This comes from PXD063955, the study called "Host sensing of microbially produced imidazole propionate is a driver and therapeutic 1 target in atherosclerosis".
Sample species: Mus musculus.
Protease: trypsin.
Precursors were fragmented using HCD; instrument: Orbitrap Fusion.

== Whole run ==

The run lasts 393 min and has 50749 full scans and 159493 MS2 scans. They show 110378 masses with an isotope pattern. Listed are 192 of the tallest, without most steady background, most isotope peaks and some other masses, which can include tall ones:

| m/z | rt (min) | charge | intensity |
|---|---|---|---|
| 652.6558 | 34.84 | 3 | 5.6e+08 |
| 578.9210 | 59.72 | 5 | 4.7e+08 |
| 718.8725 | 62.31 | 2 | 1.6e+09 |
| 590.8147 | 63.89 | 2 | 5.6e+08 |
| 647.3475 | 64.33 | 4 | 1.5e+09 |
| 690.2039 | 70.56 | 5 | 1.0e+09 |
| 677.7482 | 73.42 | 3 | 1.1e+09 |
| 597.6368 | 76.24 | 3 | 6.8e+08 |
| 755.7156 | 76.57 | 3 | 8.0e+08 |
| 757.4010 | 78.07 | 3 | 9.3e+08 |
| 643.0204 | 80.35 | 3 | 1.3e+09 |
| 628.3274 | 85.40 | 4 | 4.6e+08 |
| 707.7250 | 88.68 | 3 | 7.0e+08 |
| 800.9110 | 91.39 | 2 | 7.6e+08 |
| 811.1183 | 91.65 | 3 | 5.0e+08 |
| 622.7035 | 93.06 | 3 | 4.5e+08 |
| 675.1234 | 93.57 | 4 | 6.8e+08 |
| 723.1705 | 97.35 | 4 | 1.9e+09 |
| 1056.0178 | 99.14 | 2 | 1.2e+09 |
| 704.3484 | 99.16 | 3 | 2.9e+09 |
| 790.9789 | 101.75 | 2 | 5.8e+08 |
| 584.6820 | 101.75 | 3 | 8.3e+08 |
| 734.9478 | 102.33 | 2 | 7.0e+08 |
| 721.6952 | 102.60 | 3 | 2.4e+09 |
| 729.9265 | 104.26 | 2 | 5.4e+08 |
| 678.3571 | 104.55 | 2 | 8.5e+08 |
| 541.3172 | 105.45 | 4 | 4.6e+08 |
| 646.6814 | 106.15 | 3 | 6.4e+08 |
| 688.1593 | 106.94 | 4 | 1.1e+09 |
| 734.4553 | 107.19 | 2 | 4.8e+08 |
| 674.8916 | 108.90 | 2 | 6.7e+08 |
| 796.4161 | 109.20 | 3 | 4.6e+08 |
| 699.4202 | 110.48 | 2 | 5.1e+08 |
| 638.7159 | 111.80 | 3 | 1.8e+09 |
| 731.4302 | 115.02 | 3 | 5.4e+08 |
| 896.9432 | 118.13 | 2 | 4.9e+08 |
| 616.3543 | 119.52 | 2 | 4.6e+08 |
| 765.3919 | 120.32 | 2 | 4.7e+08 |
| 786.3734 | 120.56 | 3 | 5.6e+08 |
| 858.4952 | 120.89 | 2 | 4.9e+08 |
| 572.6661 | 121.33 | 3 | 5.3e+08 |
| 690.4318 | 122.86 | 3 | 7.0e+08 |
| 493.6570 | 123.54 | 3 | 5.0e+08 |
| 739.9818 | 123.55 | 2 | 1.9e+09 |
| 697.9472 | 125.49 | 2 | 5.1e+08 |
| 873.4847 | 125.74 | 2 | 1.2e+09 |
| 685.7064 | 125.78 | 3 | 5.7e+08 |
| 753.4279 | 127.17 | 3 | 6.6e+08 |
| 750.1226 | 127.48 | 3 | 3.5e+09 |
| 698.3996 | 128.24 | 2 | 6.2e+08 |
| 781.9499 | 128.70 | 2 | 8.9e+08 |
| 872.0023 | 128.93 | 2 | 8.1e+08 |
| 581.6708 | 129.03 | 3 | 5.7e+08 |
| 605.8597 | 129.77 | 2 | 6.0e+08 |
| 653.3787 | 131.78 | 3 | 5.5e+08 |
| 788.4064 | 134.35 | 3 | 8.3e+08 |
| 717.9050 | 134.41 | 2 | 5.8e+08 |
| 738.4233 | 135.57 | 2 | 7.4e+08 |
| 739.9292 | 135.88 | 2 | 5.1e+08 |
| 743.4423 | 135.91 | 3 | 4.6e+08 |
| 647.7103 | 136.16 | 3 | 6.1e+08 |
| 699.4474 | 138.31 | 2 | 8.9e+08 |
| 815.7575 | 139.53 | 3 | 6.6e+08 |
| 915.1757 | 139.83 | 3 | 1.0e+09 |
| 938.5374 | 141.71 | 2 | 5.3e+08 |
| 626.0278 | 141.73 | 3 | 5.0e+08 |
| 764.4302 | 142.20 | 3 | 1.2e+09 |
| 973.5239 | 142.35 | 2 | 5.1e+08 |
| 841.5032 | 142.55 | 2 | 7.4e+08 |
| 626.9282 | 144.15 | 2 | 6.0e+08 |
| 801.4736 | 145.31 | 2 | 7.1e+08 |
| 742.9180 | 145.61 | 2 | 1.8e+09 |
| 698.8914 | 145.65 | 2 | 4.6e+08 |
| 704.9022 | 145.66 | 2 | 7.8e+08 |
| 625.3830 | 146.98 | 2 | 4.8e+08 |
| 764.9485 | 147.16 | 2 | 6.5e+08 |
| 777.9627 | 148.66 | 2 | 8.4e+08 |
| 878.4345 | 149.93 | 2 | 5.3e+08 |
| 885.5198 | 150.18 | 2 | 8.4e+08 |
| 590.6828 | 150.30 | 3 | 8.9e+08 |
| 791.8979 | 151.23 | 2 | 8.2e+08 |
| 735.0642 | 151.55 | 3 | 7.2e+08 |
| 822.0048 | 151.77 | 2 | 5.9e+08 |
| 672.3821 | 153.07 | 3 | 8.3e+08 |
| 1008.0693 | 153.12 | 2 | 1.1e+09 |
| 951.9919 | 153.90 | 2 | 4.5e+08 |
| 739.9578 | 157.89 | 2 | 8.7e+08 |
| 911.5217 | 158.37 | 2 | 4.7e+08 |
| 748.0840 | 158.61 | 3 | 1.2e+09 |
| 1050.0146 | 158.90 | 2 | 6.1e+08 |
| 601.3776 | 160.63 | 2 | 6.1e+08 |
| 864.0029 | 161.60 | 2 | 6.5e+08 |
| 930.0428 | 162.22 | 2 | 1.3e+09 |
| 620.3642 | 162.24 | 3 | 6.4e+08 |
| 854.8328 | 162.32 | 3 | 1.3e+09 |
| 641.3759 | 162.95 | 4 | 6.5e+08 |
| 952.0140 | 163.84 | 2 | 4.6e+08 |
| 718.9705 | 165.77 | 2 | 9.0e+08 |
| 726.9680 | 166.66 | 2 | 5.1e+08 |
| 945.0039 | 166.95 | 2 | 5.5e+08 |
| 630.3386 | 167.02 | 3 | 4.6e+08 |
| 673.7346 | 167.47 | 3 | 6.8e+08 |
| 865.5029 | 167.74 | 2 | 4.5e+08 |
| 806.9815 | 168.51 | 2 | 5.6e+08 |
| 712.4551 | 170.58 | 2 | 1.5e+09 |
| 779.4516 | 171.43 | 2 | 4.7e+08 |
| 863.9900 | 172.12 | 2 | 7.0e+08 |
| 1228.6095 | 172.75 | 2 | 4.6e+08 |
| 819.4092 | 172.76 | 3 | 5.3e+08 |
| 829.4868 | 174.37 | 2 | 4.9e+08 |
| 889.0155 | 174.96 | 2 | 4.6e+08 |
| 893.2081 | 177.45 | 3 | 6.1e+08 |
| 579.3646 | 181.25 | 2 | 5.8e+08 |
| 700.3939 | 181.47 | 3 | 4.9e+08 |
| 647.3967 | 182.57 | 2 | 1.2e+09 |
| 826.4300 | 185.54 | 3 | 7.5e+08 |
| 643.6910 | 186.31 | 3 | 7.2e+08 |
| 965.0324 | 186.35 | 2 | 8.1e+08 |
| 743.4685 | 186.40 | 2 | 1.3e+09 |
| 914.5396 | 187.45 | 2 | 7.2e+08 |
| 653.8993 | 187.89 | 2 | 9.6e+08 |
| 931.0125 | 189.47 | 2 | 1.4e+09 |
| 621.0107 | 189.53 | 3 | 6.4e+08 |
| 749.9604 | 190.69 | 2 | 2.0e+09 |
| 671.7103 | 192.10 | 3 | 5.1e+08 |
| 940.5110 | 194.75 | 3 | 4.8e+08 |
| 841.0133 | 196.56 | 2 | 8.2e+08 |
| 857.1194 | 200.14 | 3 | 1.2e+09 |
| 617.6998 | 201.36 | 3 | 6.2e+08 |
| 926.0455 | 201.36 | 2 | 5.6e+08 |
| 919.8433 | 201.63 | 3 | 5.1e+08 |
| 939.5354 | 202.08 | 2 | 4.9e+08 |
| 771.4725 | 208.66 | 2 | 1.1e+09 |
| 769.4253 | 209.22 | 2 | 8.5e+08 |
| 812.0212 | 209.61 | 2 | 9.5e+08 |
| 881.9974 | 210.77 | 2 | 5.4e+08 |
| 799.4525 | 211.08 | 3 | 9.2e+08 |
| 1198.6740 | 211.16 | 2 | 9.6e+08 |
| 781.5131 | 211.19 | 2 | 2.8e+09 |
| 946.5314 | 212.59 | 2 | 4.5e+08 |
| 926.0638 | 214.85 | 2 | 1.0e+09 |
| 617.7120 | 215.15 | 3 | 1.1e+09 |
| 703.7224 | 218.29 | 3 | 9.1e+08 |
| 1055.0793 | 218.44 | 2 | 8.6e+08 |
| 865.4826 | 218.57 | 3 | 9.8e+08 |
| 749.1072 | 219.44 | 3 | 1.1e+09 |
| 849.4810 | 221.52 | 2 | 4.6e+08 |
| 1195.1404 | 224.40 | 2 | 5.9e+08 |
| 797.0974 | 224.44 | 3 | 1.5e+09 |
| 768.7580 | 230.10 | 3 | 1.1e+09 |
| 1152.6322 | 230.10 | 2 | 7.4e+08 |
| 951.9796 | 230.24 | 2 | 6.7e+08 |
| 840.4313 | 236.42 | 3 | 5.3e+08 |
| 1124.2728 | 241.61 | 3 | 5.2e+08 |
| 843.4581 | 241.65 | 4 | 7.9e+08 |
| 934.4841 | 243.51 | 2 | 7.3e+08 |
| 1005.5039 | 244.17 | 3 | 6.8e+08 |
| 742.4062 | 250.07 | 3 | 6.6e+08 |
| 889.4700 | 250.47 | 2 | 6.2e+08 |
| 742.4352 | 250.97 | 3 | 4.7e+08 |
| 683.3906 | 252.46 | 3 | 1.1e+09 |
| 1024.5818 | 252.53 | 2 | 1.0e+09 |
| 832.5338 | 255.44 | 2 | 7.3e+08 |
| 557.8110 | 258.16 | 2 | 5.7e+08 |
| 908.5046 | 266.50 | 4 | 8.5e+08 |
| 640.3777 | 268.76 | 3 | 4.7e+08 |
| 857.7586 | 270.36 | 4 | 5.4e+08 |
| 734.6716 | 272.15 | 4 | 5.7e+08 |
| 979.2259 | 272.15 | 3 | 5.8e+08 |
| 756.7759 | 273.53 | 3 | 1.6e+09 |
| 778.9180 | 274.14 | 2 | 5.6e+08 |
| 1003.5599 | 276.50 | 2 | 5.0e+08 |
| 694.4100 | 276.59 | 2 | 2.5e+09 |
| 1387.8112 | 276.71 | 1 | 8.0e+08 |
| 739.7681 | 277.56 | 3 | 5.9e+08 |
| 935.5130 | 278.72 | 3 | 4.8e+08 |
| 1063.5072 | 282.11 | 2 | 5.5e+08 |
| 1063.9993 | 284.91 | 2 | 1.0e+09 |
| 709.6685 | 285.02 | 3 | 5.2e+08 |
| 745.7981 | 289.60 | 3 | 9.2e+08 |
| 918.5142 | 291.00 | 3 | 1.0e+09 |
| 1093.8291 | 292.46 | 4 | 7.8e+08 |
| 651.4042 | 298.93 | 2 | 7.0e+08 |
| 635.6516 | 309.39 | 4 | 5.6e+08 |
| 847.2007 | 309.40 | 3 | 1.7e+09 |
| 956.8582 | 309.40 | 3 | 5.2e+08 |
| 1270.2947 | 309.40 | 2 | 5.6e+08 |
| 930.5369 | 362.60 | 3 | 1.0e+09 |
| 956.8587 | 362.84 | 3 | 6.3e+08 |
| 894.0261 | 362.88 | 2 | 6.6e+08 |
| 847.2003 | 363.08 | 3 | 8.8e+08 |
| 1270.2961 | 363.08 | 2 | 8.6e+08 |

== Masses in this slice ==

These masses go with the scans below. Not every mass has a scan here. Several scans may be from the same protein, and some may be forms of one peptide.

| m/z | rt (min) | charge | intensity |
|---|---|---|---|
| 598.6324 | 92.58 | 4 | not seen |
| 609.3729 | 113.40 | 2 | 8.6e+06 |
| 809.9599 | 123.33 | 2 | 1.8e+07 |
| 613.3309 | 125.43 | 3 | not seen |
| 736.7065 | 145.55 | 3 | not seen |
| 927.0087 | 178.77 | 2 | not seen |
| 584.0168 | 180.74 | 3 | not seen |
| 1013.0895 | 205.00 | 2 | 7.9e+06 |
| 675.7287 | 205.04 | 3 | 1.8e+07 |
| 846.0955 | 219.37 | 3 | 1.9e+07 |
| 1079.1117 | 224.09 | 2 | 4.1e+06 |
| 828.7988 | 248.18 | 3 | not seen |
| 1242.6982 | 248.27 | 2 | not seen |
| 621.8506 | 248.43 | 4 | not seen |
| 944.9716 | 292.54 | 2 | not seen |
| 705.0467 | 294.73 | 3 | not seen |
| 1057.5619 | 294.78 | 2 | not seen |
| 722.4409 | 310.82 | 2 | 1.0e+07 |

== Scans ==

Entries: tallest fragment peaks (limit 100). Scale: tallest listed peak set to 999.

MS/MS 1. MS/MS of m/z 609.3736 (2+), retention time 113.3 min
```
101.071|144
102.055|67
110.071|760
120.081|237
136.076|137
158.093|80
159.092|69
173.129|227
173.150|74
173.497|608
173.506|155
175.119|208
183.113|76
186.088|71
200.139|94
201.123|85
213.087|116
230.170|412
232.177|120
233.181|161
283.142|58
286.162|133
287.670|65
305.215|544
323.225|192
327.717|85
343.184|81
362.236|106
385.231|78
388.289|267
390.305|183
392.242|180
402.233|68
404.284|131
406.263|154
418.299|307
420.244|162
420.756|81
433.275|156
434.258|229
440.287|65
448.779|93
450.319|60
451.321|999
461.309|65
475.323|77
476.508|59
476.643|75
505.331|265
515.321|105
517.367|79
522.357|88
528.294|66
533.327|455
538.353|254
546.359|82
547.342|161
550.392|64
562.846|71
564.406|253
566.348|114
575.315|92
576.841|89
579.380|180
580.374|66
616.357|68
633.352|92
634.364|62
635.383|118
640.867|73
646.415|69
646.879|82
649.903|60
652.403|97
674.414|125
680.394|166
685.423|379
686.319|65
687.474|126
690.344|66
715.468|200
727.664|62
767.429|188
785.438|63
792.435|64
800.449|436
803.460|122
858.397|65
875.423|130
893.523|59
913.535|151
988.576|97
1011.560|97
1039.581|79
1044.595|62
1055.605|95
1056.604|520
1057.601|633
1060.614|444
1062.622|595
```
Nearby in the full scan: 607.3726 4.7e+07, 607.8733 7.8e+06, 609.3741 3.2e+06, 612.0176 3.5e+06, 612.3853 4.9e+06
Peak annotations: no assignments
Candidate: unidentified

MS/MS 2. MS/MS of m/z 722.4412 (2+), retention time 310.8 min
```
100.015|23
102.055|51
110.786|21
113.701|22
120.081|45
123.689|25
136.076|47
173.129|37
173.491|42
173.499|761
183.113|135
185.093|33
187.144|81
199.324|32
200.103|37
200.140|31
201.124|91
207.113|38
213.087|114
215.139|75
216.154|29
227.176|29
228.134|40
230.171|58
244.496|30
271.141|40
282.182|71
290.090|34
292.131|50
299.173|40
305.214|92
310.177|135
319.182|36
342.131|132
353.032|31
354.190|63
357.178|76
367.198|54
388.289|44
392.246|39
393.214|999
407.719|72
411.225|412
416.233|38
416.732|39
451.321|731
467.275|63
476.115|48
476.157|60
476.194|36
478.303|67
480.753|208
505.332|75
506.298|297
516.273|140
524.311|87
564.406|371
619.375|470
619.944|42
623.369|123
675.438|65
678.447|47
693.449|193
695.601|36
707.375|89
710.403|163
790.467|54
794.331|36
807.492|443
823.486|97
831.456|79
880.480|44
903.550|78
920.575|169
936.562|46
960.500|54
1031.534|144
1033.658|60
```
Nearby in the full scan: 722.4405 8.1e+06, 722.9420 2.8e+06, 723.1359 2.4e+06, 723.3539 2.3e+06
Peak annotations: no assignments
Candidate: no confident match

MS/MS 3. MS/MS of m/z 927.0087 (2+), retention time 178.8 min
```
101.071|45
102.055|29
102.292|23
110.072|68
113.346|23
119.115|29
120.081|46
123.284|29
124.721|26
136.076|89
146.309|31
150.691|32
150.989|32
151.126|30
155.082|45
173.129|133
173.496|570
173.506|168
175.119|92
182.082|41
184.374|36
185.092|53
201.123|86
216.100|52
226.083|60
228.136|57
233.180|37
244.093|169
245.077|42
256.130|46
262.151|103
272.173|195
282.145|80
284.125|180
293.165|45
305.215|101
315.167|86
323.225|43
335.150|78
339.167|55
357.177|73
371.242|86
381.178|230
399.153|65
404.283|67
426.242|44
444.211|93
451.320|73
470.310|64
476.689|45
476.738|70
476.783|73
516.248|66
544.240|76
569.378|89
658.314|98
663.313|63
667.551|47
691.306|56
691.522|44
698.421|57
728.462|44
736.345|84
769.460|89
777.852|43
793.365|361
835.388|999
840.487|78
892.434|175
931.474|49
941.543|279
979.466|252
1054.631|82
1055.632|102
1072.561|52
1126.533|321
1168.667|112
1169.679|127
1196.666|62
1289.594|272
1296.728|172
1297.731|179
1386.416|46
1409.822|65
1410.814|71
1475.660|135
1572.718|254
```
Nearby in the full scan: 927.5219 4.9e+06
Peak annotations: 941.543: y9; 272.173: y2; 1297.731: y12 iso1; 1296.728: y12; 173.129: a2; 1169.679: y11 iso1; 1168.667: y11; 1055.632: y10 iso1; 444.211: b4; 175.119: y1; 569.378: y5; 769.460: y7; 201.123: b2; 315.167: b3; 371.242: y3; 1054.631: y10; 357.177: internal NEL; 1410.814: y13 iso1; 1409.822: y13; 470.310: y4; 698.421: y6; 339.167: internal NEL-H2O; 101.071: immonium Q; 102.055: immonium E
Candidate: TVNELQNLTAAEVVVPR
Estimated confidence: 99%

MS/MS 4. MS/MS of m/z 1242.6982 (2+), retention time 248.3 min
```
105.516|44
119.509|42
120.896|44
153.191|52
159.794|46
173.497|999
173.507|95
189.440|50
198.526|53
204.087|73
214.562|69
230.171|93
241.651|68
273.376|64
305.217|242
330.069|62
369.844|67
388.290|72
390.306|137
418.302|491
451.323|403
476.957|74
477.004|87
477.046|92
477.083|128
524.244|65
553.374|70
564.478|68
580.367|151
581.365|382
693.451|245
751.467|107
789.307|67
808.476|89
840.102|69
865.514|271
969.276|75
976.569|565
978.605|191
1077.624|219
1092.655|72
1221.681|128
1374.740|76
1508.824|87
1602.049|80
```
Peak annotations: 976.569: y6; 418.302: b1; 451.323: y1; 581.365: b2; 865.514: b5; 693.451: y3; 305.217: cleaved tag; 1077.624: y7; 978.605: b6; 580.367: y2; 390.306: a1; 1221.681: b8; 751.467: b4; 808.476: y4; 1508.824: b11; 1374.740: y10-H2O; 1092.655: b7; 553.374: a2
Candidate: (+304.21)-LYIGNLNESVTPADLEK(+304.21)
Estimated confidence: 99%

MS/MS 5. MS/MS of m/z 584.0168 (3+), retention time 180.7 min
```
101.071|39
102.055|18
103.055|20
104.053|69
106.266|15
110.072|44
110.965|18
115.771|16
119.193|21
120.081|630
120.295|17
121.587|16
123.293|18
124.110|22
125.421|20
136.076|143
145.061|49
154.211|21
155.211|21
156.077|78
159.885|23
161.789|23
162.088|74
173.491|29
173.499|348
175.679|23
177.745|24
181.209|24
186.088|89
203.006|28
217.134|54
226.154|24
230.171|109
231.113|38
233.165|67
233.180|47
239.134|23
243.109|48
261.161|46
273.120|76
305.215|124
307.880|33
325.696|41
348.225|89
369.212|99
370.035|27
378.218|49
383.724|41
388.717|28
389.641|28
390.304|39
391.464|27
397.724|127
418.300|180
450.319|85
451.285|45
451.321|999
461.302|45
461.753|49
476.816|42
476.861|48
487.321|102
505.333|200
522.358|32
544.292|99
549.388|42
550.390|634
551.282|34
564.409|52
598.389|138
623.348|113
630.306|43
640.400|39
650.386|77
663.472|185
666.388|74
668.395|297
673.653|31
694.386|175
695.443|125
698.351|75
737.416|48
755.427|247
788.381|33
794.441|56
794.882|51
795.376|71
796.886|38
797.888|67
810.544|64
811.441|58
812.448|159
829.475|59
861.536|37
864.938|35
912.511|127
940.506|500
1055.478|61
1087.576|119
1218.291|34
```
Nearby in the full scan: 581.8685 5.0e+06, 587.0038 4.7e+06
Peak annotations: 451.321: y1; 550.390: y2; 120.081: immonium F; 940.506: b6; 668.395: b3; 755.427: b4; 505.333: b2; 663.472: y3; 418.300: b1; 812.448: b5; 136.076: immonium Y; 912.511: a6; 305.215: cleaved tag; 1087.576: b7; 487.321: b2-H2O; 186.088: internal GQ; 650.386: b3-H2O; 273.120: internal SGQ; 233.165: internal FL-CO; 810.544: y4; 794.441: b5-H2O; 145.061: internal SG; 737.416: b4-H2O; 261.161: internal FL; 390.304: a1; 640.400: a3; 101.071: immonium Q
Candidate: (+304.21)-ISYSGQFLVK(+304.21)
Estimated confidence: 99%

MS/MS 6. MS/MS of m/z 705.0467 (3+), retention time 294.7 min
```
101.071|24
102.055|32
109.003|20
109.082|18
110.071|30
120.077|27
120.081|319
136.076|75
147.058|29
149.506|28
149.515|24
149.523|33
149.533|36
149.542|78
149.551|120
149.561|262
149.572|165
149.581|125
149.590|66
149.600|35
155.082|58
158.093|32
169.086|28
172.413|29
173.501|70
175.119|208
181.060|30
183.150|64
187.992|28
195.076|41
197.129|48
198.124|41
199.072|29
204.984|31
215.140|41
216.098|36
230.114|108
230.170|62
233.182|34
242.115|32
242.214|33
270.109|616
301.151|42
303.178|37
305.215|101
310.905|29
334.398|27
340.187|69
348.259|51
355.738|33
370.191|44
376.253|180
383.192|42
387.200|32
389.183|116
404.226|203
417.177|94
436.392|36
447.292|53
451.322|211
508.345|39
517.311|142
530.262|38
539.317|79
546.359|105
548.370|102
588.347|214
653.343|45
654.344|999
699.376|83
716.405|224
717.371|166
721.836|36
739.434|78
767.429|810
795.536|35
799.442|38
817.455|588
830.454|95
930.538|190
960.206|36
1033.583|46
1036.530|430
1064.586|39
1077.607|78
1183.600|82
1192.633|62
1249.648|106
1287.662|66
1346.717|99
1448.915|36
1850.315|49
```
Peak annotations: 654.344: b3; 767.429: b4; 270.109: internal PGD; 817.455: y7; 1036.530: b7; 120.081: immonium F; 716.405: y6; 588.347: y5; 175.119: y1; 404.226: y3; 930.538: y8; 376.253: b1; 517.311: y4; 230.114: internal TQ; 1249.648: y11; 305.215: cleaved tag; 1346.717: y12; 417.177: internal PGDF; 699.376: precursor-NH3 3+; 1183.600: b8; 539.317: b2; 1077.607: y9; 739.434: a4; 136.076: immonium Y; 1192.633: y10; 155.082: internal PG; 348.259: a1; 197.129: internal LT-H2O; 301.151: internal TQA; 383.192: internal DLPG; 215.140: internal LT; 799.442: y7-H2O; 530.262: internal PGDFL; 303.178: y2; 387.200: y3-NH3; 158.093: y1-NH3; 101.071: immonium Q
Candidate: (+304.21)-AYDLPGDFLTQALTQR
Estimated confidence: 99%

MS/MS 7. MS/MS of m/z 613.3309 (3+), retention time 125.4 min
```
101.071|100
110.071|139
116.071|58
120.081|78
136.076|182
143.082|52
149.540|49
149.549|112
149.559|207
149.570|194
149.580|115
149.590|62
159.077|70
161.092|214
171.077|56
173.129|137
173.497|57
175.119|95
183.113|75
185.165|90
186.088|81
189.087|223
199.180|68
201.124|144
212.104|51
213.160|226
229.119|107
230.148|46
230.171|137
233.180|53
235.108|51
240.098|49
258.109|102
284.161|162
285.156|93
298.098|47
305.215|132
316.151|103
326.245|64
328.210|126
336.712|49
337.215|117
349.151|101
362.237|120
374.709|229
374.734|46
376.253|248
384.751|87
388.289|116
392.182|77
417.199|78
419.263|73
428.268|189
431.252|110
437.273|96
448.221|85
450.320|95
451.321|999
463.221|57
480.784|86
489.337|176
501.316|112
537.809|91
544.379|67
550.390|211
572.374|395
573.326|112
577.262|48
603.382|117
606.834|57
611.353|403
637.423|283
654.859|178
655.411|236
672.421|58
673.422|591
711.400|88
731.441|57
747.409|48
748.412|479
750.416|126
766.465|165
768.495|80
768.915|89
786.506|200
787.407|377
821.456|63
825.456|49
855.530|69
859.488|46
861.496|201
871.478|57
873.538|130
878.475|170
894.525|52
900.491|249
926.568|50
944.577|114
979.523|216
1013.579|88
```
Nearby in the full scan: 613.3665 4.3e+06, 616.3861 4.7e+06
Peak annotations: 451.321: y1; 748.412: y3; 611.353: y2; 374.709: y3 2+; 189.087: b2; 161.092: a2; 861.496: y4; 136.076: immonium Y; 654.859: y8 2+; 284.161: b3-H2O; 110.071: immonium H; 305.215: cleaved tag; 573.326: y7 2+; 431.252: y4 2+; 316.151: internal SLD; 349.151: internal YAN; 285.156: internal ANV; 537.809: y6 2+; 768.915: y10 2+; 711.400: y9 2+; 480.784: y5 2+; 448.221: internal YANV; 417.199: b4; 392.182: internal DLY; 463.221: internal DLYA; 171.077: b2-H2O; 825.456: y11 2+
Candidate: TSLDLYANVIHC(+57.02)K(+304.21)
Estimated confidence: 99%

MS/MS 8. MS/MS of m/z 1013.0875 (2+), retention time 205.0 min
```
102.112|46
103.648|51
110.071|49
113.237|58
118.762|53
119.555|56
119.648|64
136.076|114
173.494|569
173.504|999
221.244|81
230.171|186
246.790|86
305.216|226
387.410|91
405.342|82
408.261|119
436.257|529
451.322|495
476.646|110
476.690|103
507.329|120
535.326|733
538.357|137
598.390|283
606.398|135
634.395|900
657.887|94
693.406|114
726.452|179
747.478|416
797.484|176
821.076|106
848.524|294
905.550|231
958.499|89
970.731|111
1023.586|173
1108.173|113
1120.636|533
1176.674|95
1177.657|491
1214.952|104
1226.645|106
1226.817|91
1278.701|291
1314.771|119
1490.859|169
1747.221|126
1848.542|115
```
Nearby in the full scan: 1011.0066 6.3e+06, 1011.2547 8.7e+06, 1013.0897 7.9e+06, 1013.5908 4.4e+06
Peak annotations: 634.395: b3; 535.326: b2; 1120.636: y7; 436.257: b1; 451.322: y1; 1177.657: y8; 747.478: b4; 848.524: b5; 1278.701: y9; 598.390: y2; 905.550: b6; 305.216: cleaved tag; 726.452: y3; 797.484: y4; 1023.586: y6; 1490.859: y11; 606.398: a3; 507.329: a2; 408.261: a1
Candidate: (+304.21)-MVVITGPPEAQFK(+304.21)
Estimated confidence: 99%

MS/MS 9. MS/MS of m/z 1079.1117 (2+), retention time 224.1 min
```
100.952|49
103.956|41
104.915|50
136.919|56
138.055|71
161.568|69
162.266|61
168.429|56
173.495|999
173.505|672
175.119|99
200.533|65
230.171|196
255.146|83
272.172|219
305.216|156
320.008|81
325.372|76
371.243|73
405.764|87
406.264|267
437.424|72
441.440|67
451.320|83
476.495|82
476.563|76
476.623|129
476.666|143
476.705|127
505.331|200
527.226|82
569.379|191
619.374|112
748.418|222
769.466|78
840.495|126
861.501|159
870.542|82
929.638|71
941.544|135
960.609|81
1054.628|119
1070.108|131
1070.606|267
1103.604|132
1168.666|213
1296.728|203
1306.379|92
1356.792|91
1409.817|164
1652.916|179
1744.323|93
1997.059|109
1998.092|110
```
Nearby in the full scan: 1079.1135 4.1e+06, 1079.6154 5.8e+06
Compared with scan 3, this peptide measures about 304.21 Da heavier. Recurring here: that scan's y2, y3, y5, y9, y10, y11, y12 and y13. Moved by the same mass: scan 3's b2 to 505.331, b3 to 619.374, b4 to 748.418.
Peak annotations: 1070.606: precursor-NH3 2+; 406.264: b1; 748.418: b4; 272.172: y2; 1168.666: y11; 1296.728: y12; 505.331: b2; 569.379: y5; 1409.817: y13; 861.501: b5; 305.216: cleaved tag; 941.544: y9; 1103.604: b7; 1070.108: precursor-H2O 2+; 840.495: y8; 1054.628: y10; 619.374: b3; 175.119: y1; 255.146: y2-NH3; 371.243: y3
Candidate: (+304.21)-TVNELQNLTAAEVVVPR
Estimated confidence: 99%

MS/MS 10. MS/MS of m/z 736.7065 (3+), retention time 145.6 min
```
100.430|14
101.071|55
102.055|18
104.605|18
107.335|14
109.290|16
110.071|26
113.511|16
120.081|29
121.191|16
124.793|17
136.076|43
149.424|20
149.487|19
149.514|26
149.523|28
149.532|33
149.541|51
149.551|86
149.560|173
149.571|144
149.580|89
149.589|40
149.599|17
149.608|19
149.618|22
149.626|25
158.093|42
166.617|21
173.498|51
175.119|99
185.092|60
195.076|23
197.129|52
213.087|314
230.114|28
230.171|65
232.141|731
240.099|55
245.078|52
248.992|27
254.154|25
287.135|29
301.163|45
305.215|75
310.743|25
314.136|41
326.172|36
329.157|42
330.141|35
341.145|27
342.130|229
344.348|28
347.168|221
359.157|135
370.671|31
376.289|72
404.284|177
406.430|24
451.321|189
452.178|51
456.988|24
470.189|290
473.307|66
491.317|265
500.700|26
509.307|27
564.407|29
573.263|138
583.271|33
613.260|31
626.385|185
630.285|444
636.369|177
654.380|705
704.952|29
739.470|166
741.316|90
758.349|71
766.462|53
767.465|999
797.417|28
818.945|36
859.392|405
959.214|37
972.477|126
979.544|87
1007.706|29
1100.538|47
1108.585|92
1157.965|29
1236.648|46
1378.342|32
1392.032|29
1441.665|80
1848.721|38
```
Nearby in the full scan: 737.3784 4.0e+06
Peak annotations: 767.465: b4; 232.141: y2; 654.380: b3; 630.285: y6; 859.392: y8; 213.087: internal PD; 470.189: internal PDEQ; 491.317: b2; 342.130: internal PDE; 347.168: y3; 626.385: a3; 404.284: b1; 636.369: b3-H2O; 739.470: a4; 573.263: y5; 972.477: y9; 175.119: y1; 1108.585: b7; 741.316: y7-NH3; 979.544: b6; 1441.665: y13; 305.215: cleaved tag; 376.289: a1; 758.349: y7; 473.307: b2-H2O; 185.092: internal PD-CO; 101.071: immonium Q; 245.078: internal DE; 1100.538: y10; 1236.648: b8; 136.076: immonium Y; 158.093: y1-NH3; 329.157: y3-H2O; 326.172: internal IPD; 330.141: y3-NH3; 583.271: internal PDEQI; 370.671: y7-H2O 2+; 613.260: y6-NH3; 287.135: y5 2+; 230.114: internal TQ; 102.055: immonium E
Candidate: (+304.21)-VSYIPDEQITQGPEN(+0.98)GR
Estimated confidence: 99%

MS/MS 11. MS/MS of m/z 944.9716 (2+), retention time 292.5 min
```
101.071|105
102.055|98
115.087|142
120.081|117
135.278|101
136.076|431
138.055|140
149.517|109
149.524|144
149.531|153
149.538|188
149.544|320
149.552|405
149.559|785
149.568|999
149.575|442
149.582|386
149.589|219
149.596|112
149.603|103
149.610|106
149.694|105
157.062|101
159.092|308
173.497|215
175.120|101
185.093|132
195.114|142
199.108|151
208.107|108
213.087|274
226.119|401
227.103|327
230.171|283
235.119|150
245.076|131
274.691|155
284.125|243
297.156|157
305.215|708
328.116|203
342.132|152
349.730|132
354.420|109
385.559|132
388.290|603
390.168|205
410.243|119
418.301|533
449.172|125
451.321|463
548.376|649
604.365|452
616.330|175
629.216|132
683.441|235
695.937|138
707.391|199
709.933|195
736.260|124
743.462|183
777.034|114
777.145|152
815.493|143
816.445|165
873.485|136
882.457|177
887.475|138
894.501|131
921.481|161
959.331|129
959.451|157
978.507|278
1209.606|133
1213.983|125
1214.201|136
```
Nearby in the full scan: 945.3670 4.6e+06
Peak annotations: no assignments
Candidate: unidentified

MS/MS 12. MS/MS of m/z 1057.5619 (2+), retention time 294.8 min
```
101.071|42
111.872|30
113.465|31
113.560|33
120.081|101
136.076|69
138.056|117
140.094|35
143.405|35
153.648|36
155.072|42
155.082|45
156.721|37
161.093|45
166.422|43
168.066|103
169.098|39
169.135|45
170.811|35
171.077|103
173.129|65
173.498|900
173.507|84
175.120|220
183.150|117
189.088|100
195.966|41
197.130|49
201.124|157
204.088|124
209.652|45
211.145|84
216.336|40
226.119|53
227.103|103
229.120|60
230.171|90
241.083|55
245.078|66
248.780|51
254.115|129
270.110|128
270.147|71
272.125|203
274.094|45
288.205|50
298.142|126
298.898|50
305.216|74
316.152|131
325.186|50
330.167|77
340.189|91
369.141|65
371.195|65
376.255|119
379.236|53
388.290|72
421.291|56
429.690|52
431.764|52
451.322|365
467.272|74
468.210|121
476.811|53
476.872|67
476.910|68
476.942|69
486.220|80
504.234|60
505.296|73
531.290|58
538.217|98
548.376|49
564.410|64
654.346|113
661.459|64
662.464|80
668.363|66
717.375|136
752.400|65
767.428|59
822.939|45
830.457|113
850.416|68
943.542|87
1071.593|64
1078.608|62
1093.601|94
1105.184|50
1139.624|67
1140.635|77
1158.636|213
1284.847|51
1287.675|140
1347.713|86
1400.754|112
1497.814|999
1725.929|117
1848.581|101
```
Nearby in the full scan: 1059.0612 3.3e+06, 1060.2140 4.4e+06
Peak annotations: 175.120: y1; 1158.636: b7; 1140.635: b7-H2O; 305.216: cleaved tag; 1071.593: b6; 504.234: y4; 101.071: immonium Q
Candidate: (+304.21)-HSIRLC(+57.02)SPRQAEAER
Estimated confidence: 30%
Not ruled out: (+304.21)-AYDLPGDFLTQALTQ(+0.98)R, probability 15%; (+304.21)-AYDLPGDFLTQ(+0.98)ALTQR, probability 10%; none of these, probability 45%

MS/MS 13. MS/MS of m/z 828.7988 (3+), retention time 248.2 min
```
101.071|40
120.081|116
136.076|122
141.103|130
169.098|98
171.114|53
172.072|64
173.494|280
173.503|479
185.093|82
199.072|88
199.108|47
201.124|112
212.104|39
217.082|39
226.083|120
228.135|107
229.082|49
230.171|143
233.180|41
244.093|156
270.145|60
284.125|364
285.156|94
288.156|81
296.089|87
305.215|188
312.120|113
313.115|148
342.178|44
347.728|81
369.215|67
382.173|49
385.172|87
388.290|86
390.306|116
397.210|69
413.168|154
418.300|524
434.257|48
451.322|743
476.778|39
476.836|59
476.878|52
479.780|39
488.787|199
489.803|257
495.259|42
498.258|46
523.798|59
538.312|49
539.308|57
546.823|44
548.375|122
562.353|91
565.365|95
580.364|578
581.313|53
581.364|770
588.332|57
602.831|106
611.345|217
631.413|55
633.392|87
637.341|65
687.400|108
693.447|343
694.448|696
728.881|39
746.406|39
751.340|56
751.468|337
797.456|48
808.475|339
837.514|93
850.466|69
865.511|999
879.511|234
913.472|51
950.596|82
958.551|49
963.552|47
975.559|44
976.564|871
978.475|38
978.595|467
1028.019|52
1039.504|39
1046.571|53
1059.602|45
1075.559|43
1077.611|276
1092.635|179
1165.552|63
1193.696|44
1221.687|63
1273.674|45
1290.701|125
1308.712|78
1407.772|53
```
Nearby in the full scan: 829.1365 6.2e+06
The same neutral mass as scan 4, in a different charge state and at about the same time. Recurring here: scan 4's b7, b8, y1, y2, y3, y4, y6 and y7.
Peak annotations: 865.511: b5; 976.564: y6; 581.364: b2; 451.322: y1; 694.448: b3; 580.364: y2; 418.300: b1; 978.595: b6; 284.125: internal PAD; 693.447: y3; 808.475: y4; 751.468: b4; 1077.611: y7; 879.511: y5; 488.787: y6 2+; 305.215: cleaved tag; 1092.635: b7; 244.093: internal NE; 141.103: internal PA-CO; 1290.701: b9-H2O; 136.076: immonium Y; 226.083: internal NE-H2O; 390.306: a1; 201.124: internal VT; 228.135: internal NL; 169.098: internal PA; 285.156: internal IGN; 837.514: a5; 562.353: y2-H2O; 199.072: internal ES-H2O; 385.172: internal TPAD; 950.596: a6; 288.156: internal SVT; 1308.712: b9; 397.210: internal PADL; 369.215: internal VTPA; 172.072: internal GN; 1221.687: b8; 270.145: internal TPA; 539.308: y7 2+; 1407.772: b10; 171.114: internal IG; 958.551: y6-H2O; 199.108: internal TP; 1059.602: y7-H2O; 342.178: internal NLN; 217.082: internal ES; 479.780: y6-H2O 2+
Candidate: (+304.21)-LYIGNLNESVTPADLEK(+304.21)
Estimated confidence: 99%

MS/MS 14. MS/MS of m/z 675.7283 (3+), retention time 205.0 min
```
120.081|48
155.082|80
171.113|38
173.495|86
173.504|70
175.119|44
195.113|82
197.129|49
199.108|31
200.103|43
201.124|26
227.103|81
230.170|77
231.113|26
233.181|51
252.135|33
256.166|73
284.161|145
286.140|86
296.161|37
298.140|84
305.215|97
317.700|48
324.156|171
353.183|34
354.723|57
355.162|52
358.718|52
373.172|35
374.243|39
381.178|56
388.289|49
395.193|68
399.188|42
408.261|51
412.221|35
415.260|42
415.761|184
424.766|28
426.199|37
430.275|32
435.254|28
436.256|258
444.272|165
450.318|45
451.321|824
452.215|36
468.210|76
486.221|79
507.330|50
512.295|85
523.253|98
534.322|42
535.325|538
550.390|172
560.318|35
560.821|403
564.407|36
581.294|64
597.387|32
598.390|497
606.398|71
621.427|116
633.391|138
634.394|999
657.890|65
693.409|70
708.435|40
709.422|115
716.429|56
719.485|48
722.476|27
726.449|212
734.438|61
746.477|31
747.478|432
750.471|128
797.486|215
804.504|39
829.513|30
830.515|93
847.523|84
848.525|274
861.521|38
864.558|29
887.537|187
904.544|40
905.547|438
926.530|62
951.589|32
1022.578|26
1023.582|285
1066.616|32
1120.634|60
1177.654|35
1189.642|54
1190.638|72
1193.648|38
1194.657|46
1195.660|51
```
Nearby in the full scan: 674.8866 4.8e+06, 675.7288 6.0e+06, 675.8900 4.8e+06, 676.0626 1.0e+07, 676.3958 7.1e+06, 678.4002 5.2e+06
Same neutral mass as scan 8, at another charge and at about the same time. The peaks in common include that scan's b6, y1, y2, y3, y4, y6, y7 and y8.
Peak annotations: 634.394: b3; 451.321: y1; 535.325: b2; 598.390: y2; 905.547: b6; 747.478: b4; 560.821: y7 2+; 1023.582: y6; 848.525: b5; 436.256: b1; 797.486: y4; 726.449: y3; 887.537: b6-H2O; 324.156: internal PPE; 709.422: y3-NH3; 523.253: internal PPEAQ; 305.215: cleaved tag; 830.515: b5-H2O; 512.295: y6 2+; 298.140: internal PEA; 195.113: internal PP; 227.103: internal PE; 155.082: internal GP; 606.398: a3; 395.193: internal PPEA; 926.530: y5; 1120.634: y7; 381.178: internal GPPE; 408.261: a1; 507.330: a2; 719.485: a4; 120.081: immonium F; 200.103: internal AQ; 708.435: y3-H2O; 426.199: internal PEAQ; 1177.654: y8; 353.183: internal TGPP; 252.135: internal GPP; 199.108: internal PE-CO
Candidate: (+304.21)-MVVITGPPEAQFK(+304.21)
Estimated confidence: 99%

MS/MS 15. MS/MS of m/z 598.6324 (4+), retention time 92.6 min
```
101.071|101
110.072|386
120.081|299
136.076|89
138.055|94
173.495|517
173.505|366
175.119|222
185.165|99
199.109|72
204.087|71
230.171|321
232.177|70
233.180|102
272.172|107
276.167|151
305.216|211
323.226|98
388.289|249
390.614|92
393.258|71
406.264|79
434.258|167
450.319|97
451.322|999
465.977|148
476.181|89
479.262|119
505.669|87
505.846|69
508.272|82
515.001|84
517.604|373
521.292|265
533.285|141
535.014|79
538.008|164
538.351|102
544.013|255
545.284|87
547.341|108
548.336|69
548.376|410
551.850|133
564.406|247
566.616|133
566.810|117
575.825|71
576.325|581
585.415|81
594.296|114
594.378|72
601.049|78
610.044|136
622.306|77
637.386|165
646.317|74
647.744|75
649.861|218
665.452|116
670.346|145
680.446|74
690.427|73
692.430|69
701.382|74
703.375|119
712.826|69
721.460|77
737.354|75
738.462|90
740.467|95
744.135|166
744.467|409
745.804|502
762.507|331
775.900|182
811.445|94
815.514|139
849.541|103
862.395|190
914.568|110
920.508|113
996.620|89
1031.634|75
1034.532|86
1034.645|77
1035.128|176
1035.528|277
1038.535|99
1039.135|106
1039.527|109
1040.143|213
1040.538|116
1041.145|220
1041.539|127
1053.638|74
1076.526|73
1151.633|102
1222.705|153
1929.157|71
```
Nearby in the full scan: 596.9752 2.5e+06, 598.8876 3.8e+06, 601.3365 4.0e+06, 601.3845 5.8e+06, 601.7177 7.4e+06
Peak annotations: 451.322: y1; 762.507: y4; 120.081: immonium F; 544.013: b6 3+; 564.406: y2; 305.216: cleaved tag; 1222.705: y8; 465.977: b4 3+; 815.514: b6 2+; 610.044: b8 3+; 665.452: y3; 914.568: b8 2+; 849.541: y5; 390.614: b2 3+; 996.620: y6; 515.001: b5 3+; 585.415: b2 2+; 647.744: b9 3+; 594.378: precursor-NH3 4+
Candidate: (+304.21)-K(+304.21)K(+304.21)PEFSPTLK(+304.21)
Estimated confidence: 99%

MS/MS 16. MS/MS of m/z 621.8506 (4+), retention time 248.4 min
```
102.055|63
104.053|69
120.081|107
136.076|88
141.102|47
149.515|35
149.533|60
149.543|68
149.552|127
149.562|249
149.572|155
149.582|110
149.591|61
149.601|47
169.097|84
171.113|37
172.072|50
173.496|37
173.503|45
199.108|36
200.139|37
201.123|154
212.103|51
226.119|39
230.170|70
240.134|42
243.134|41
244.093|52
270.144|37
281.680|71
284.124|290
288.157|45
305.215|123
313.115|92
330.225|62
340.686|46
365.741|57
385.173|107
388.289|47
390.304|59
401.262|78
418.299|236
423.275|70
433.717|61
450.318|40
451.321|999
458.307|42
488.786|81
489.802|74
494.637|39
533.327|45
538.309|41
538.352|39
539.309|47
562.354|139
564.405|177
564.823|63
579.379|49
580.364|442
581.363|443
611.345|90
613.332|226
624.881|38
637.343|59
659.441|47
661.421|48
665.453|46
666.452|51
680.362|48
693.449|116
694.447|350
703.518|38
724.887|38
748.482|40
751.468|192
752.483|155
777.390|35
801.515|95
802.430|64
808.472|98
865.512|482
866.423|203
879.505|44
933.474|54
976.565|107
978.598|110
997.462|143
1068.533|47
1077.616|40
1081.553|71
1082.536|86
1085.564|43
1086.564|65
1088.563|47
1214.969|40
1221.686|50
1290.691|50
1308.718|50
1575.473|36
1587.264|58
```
Same neutral mass as scan 13, in a different charge state and at about the same time. Recurring here: scan 13's y2, y3, y4, y5, y6, y6 2+, y7 and y7 2+.
Peak annotations: 451.321: y1; 865.512: b5; 581.363: b2; 580.364: y2; 694.447: b3; 284.124: internal PAD; 418.299: b1; 751.468: b4; 201.123: internal VT; 562.354: y2-H2O; 305.215: cleaved tag; 693.449: y3; 978.598: b6; 385.173: internal TPAD; 976.565: y6; 808.472: y4; 136.076: immonium Y; 169.097: internal PA; 488.786: y6 2+; 281.680: y2-H2O 2+; 102.055: immonium E; 390.304: a1; 244.093: internal NE; 666.452: a3; 1308.718: b9; 1221.686: b8; 172.072: internal GN; 1290.691: b9-H2O; 539.309: y7 2+; 141.102: internal PA-CO; 288.157: internal SVT; 879.505: y5; 243.134: internal LE; 1077.616: y7; 270.144: internal TPA; 171.113: internal IG; 199.108: internal TP
Candidate: (+304.21)-LYIGNLNESVTPADLEK(+304.21)
Estimated confidence: 99%

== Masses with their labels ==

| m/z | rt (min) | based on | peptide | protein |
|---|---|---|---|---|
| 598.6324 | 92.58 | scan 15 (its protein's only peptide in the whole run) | (+304.21)-K(+304.21)K(+304.21)PEFSPTLK(+304.21) | Orc6 (rests on one peptide) |
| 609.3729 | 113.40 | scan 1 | unknown | - |
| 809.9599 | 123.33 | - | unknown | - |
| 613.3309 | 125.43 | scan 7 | TSLDLYANVIHC(+57.02)K(+304.21) | Idh3g |
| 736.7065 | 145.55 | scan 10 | (+304.21)-VSYIPDEQITQGPEN(+0.98)GR | Igf2bp1 |
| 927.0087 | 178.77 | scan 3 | TVNELQNLTAAEVVVPR | Igf2bp1 |
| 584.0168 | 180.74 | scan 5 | (+304.21)-ISYSGQFLVK(+304.21) | Igf2bp1 |
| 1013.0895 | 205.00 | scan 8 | (+304.21)-MVVITGPPEAQFK(+304.21) | Igf2bp1 |
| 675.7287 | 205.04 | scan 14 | (+304.21)-MVVITGPPEAQFK(+304.21) | Igf2bp1 |
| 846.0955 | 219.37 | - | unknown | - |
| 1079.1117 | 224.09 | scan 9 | (+304.21)-TVNELQNLTAAEVVVPR | Igf2bp1 |
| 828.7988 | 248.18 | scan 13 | (+304.21)-LYIGNLNESVTPADLEK(+304.21) | Igf2bp1 |
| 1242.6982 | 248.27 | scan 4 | (+304.21)-LYIGNLNESVTPADLEK(+304.21) | Igf2bp1 |
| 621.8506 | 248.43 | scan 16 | (+304.21)-LYIGNLNESVTPADLEK(+304.21) | Igf2bp1 |
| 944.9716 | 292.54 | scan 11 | unknown | - |
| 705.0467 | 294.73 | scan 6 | (+304.21)-AYDLPGDFLTQALTQR | Ufl1 |
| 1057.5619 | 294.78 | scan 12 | (+304.21)-HSIRLC(+57.02)SPRQAEAER (only a guess) | - |
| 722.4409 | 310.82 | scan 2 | unknown | - |

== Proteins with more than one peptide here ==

- Scans 3, 4, 5, 8, 9, 10, 13, 14 and 16: 5 peptides of Insulin-like growth factor 2 mRNA-binding protein 1 (Igf2bp1, O88477). These scans cover residues 4-20, 27-36, 151-167, 453-465 and 509-525 of its 577 residues.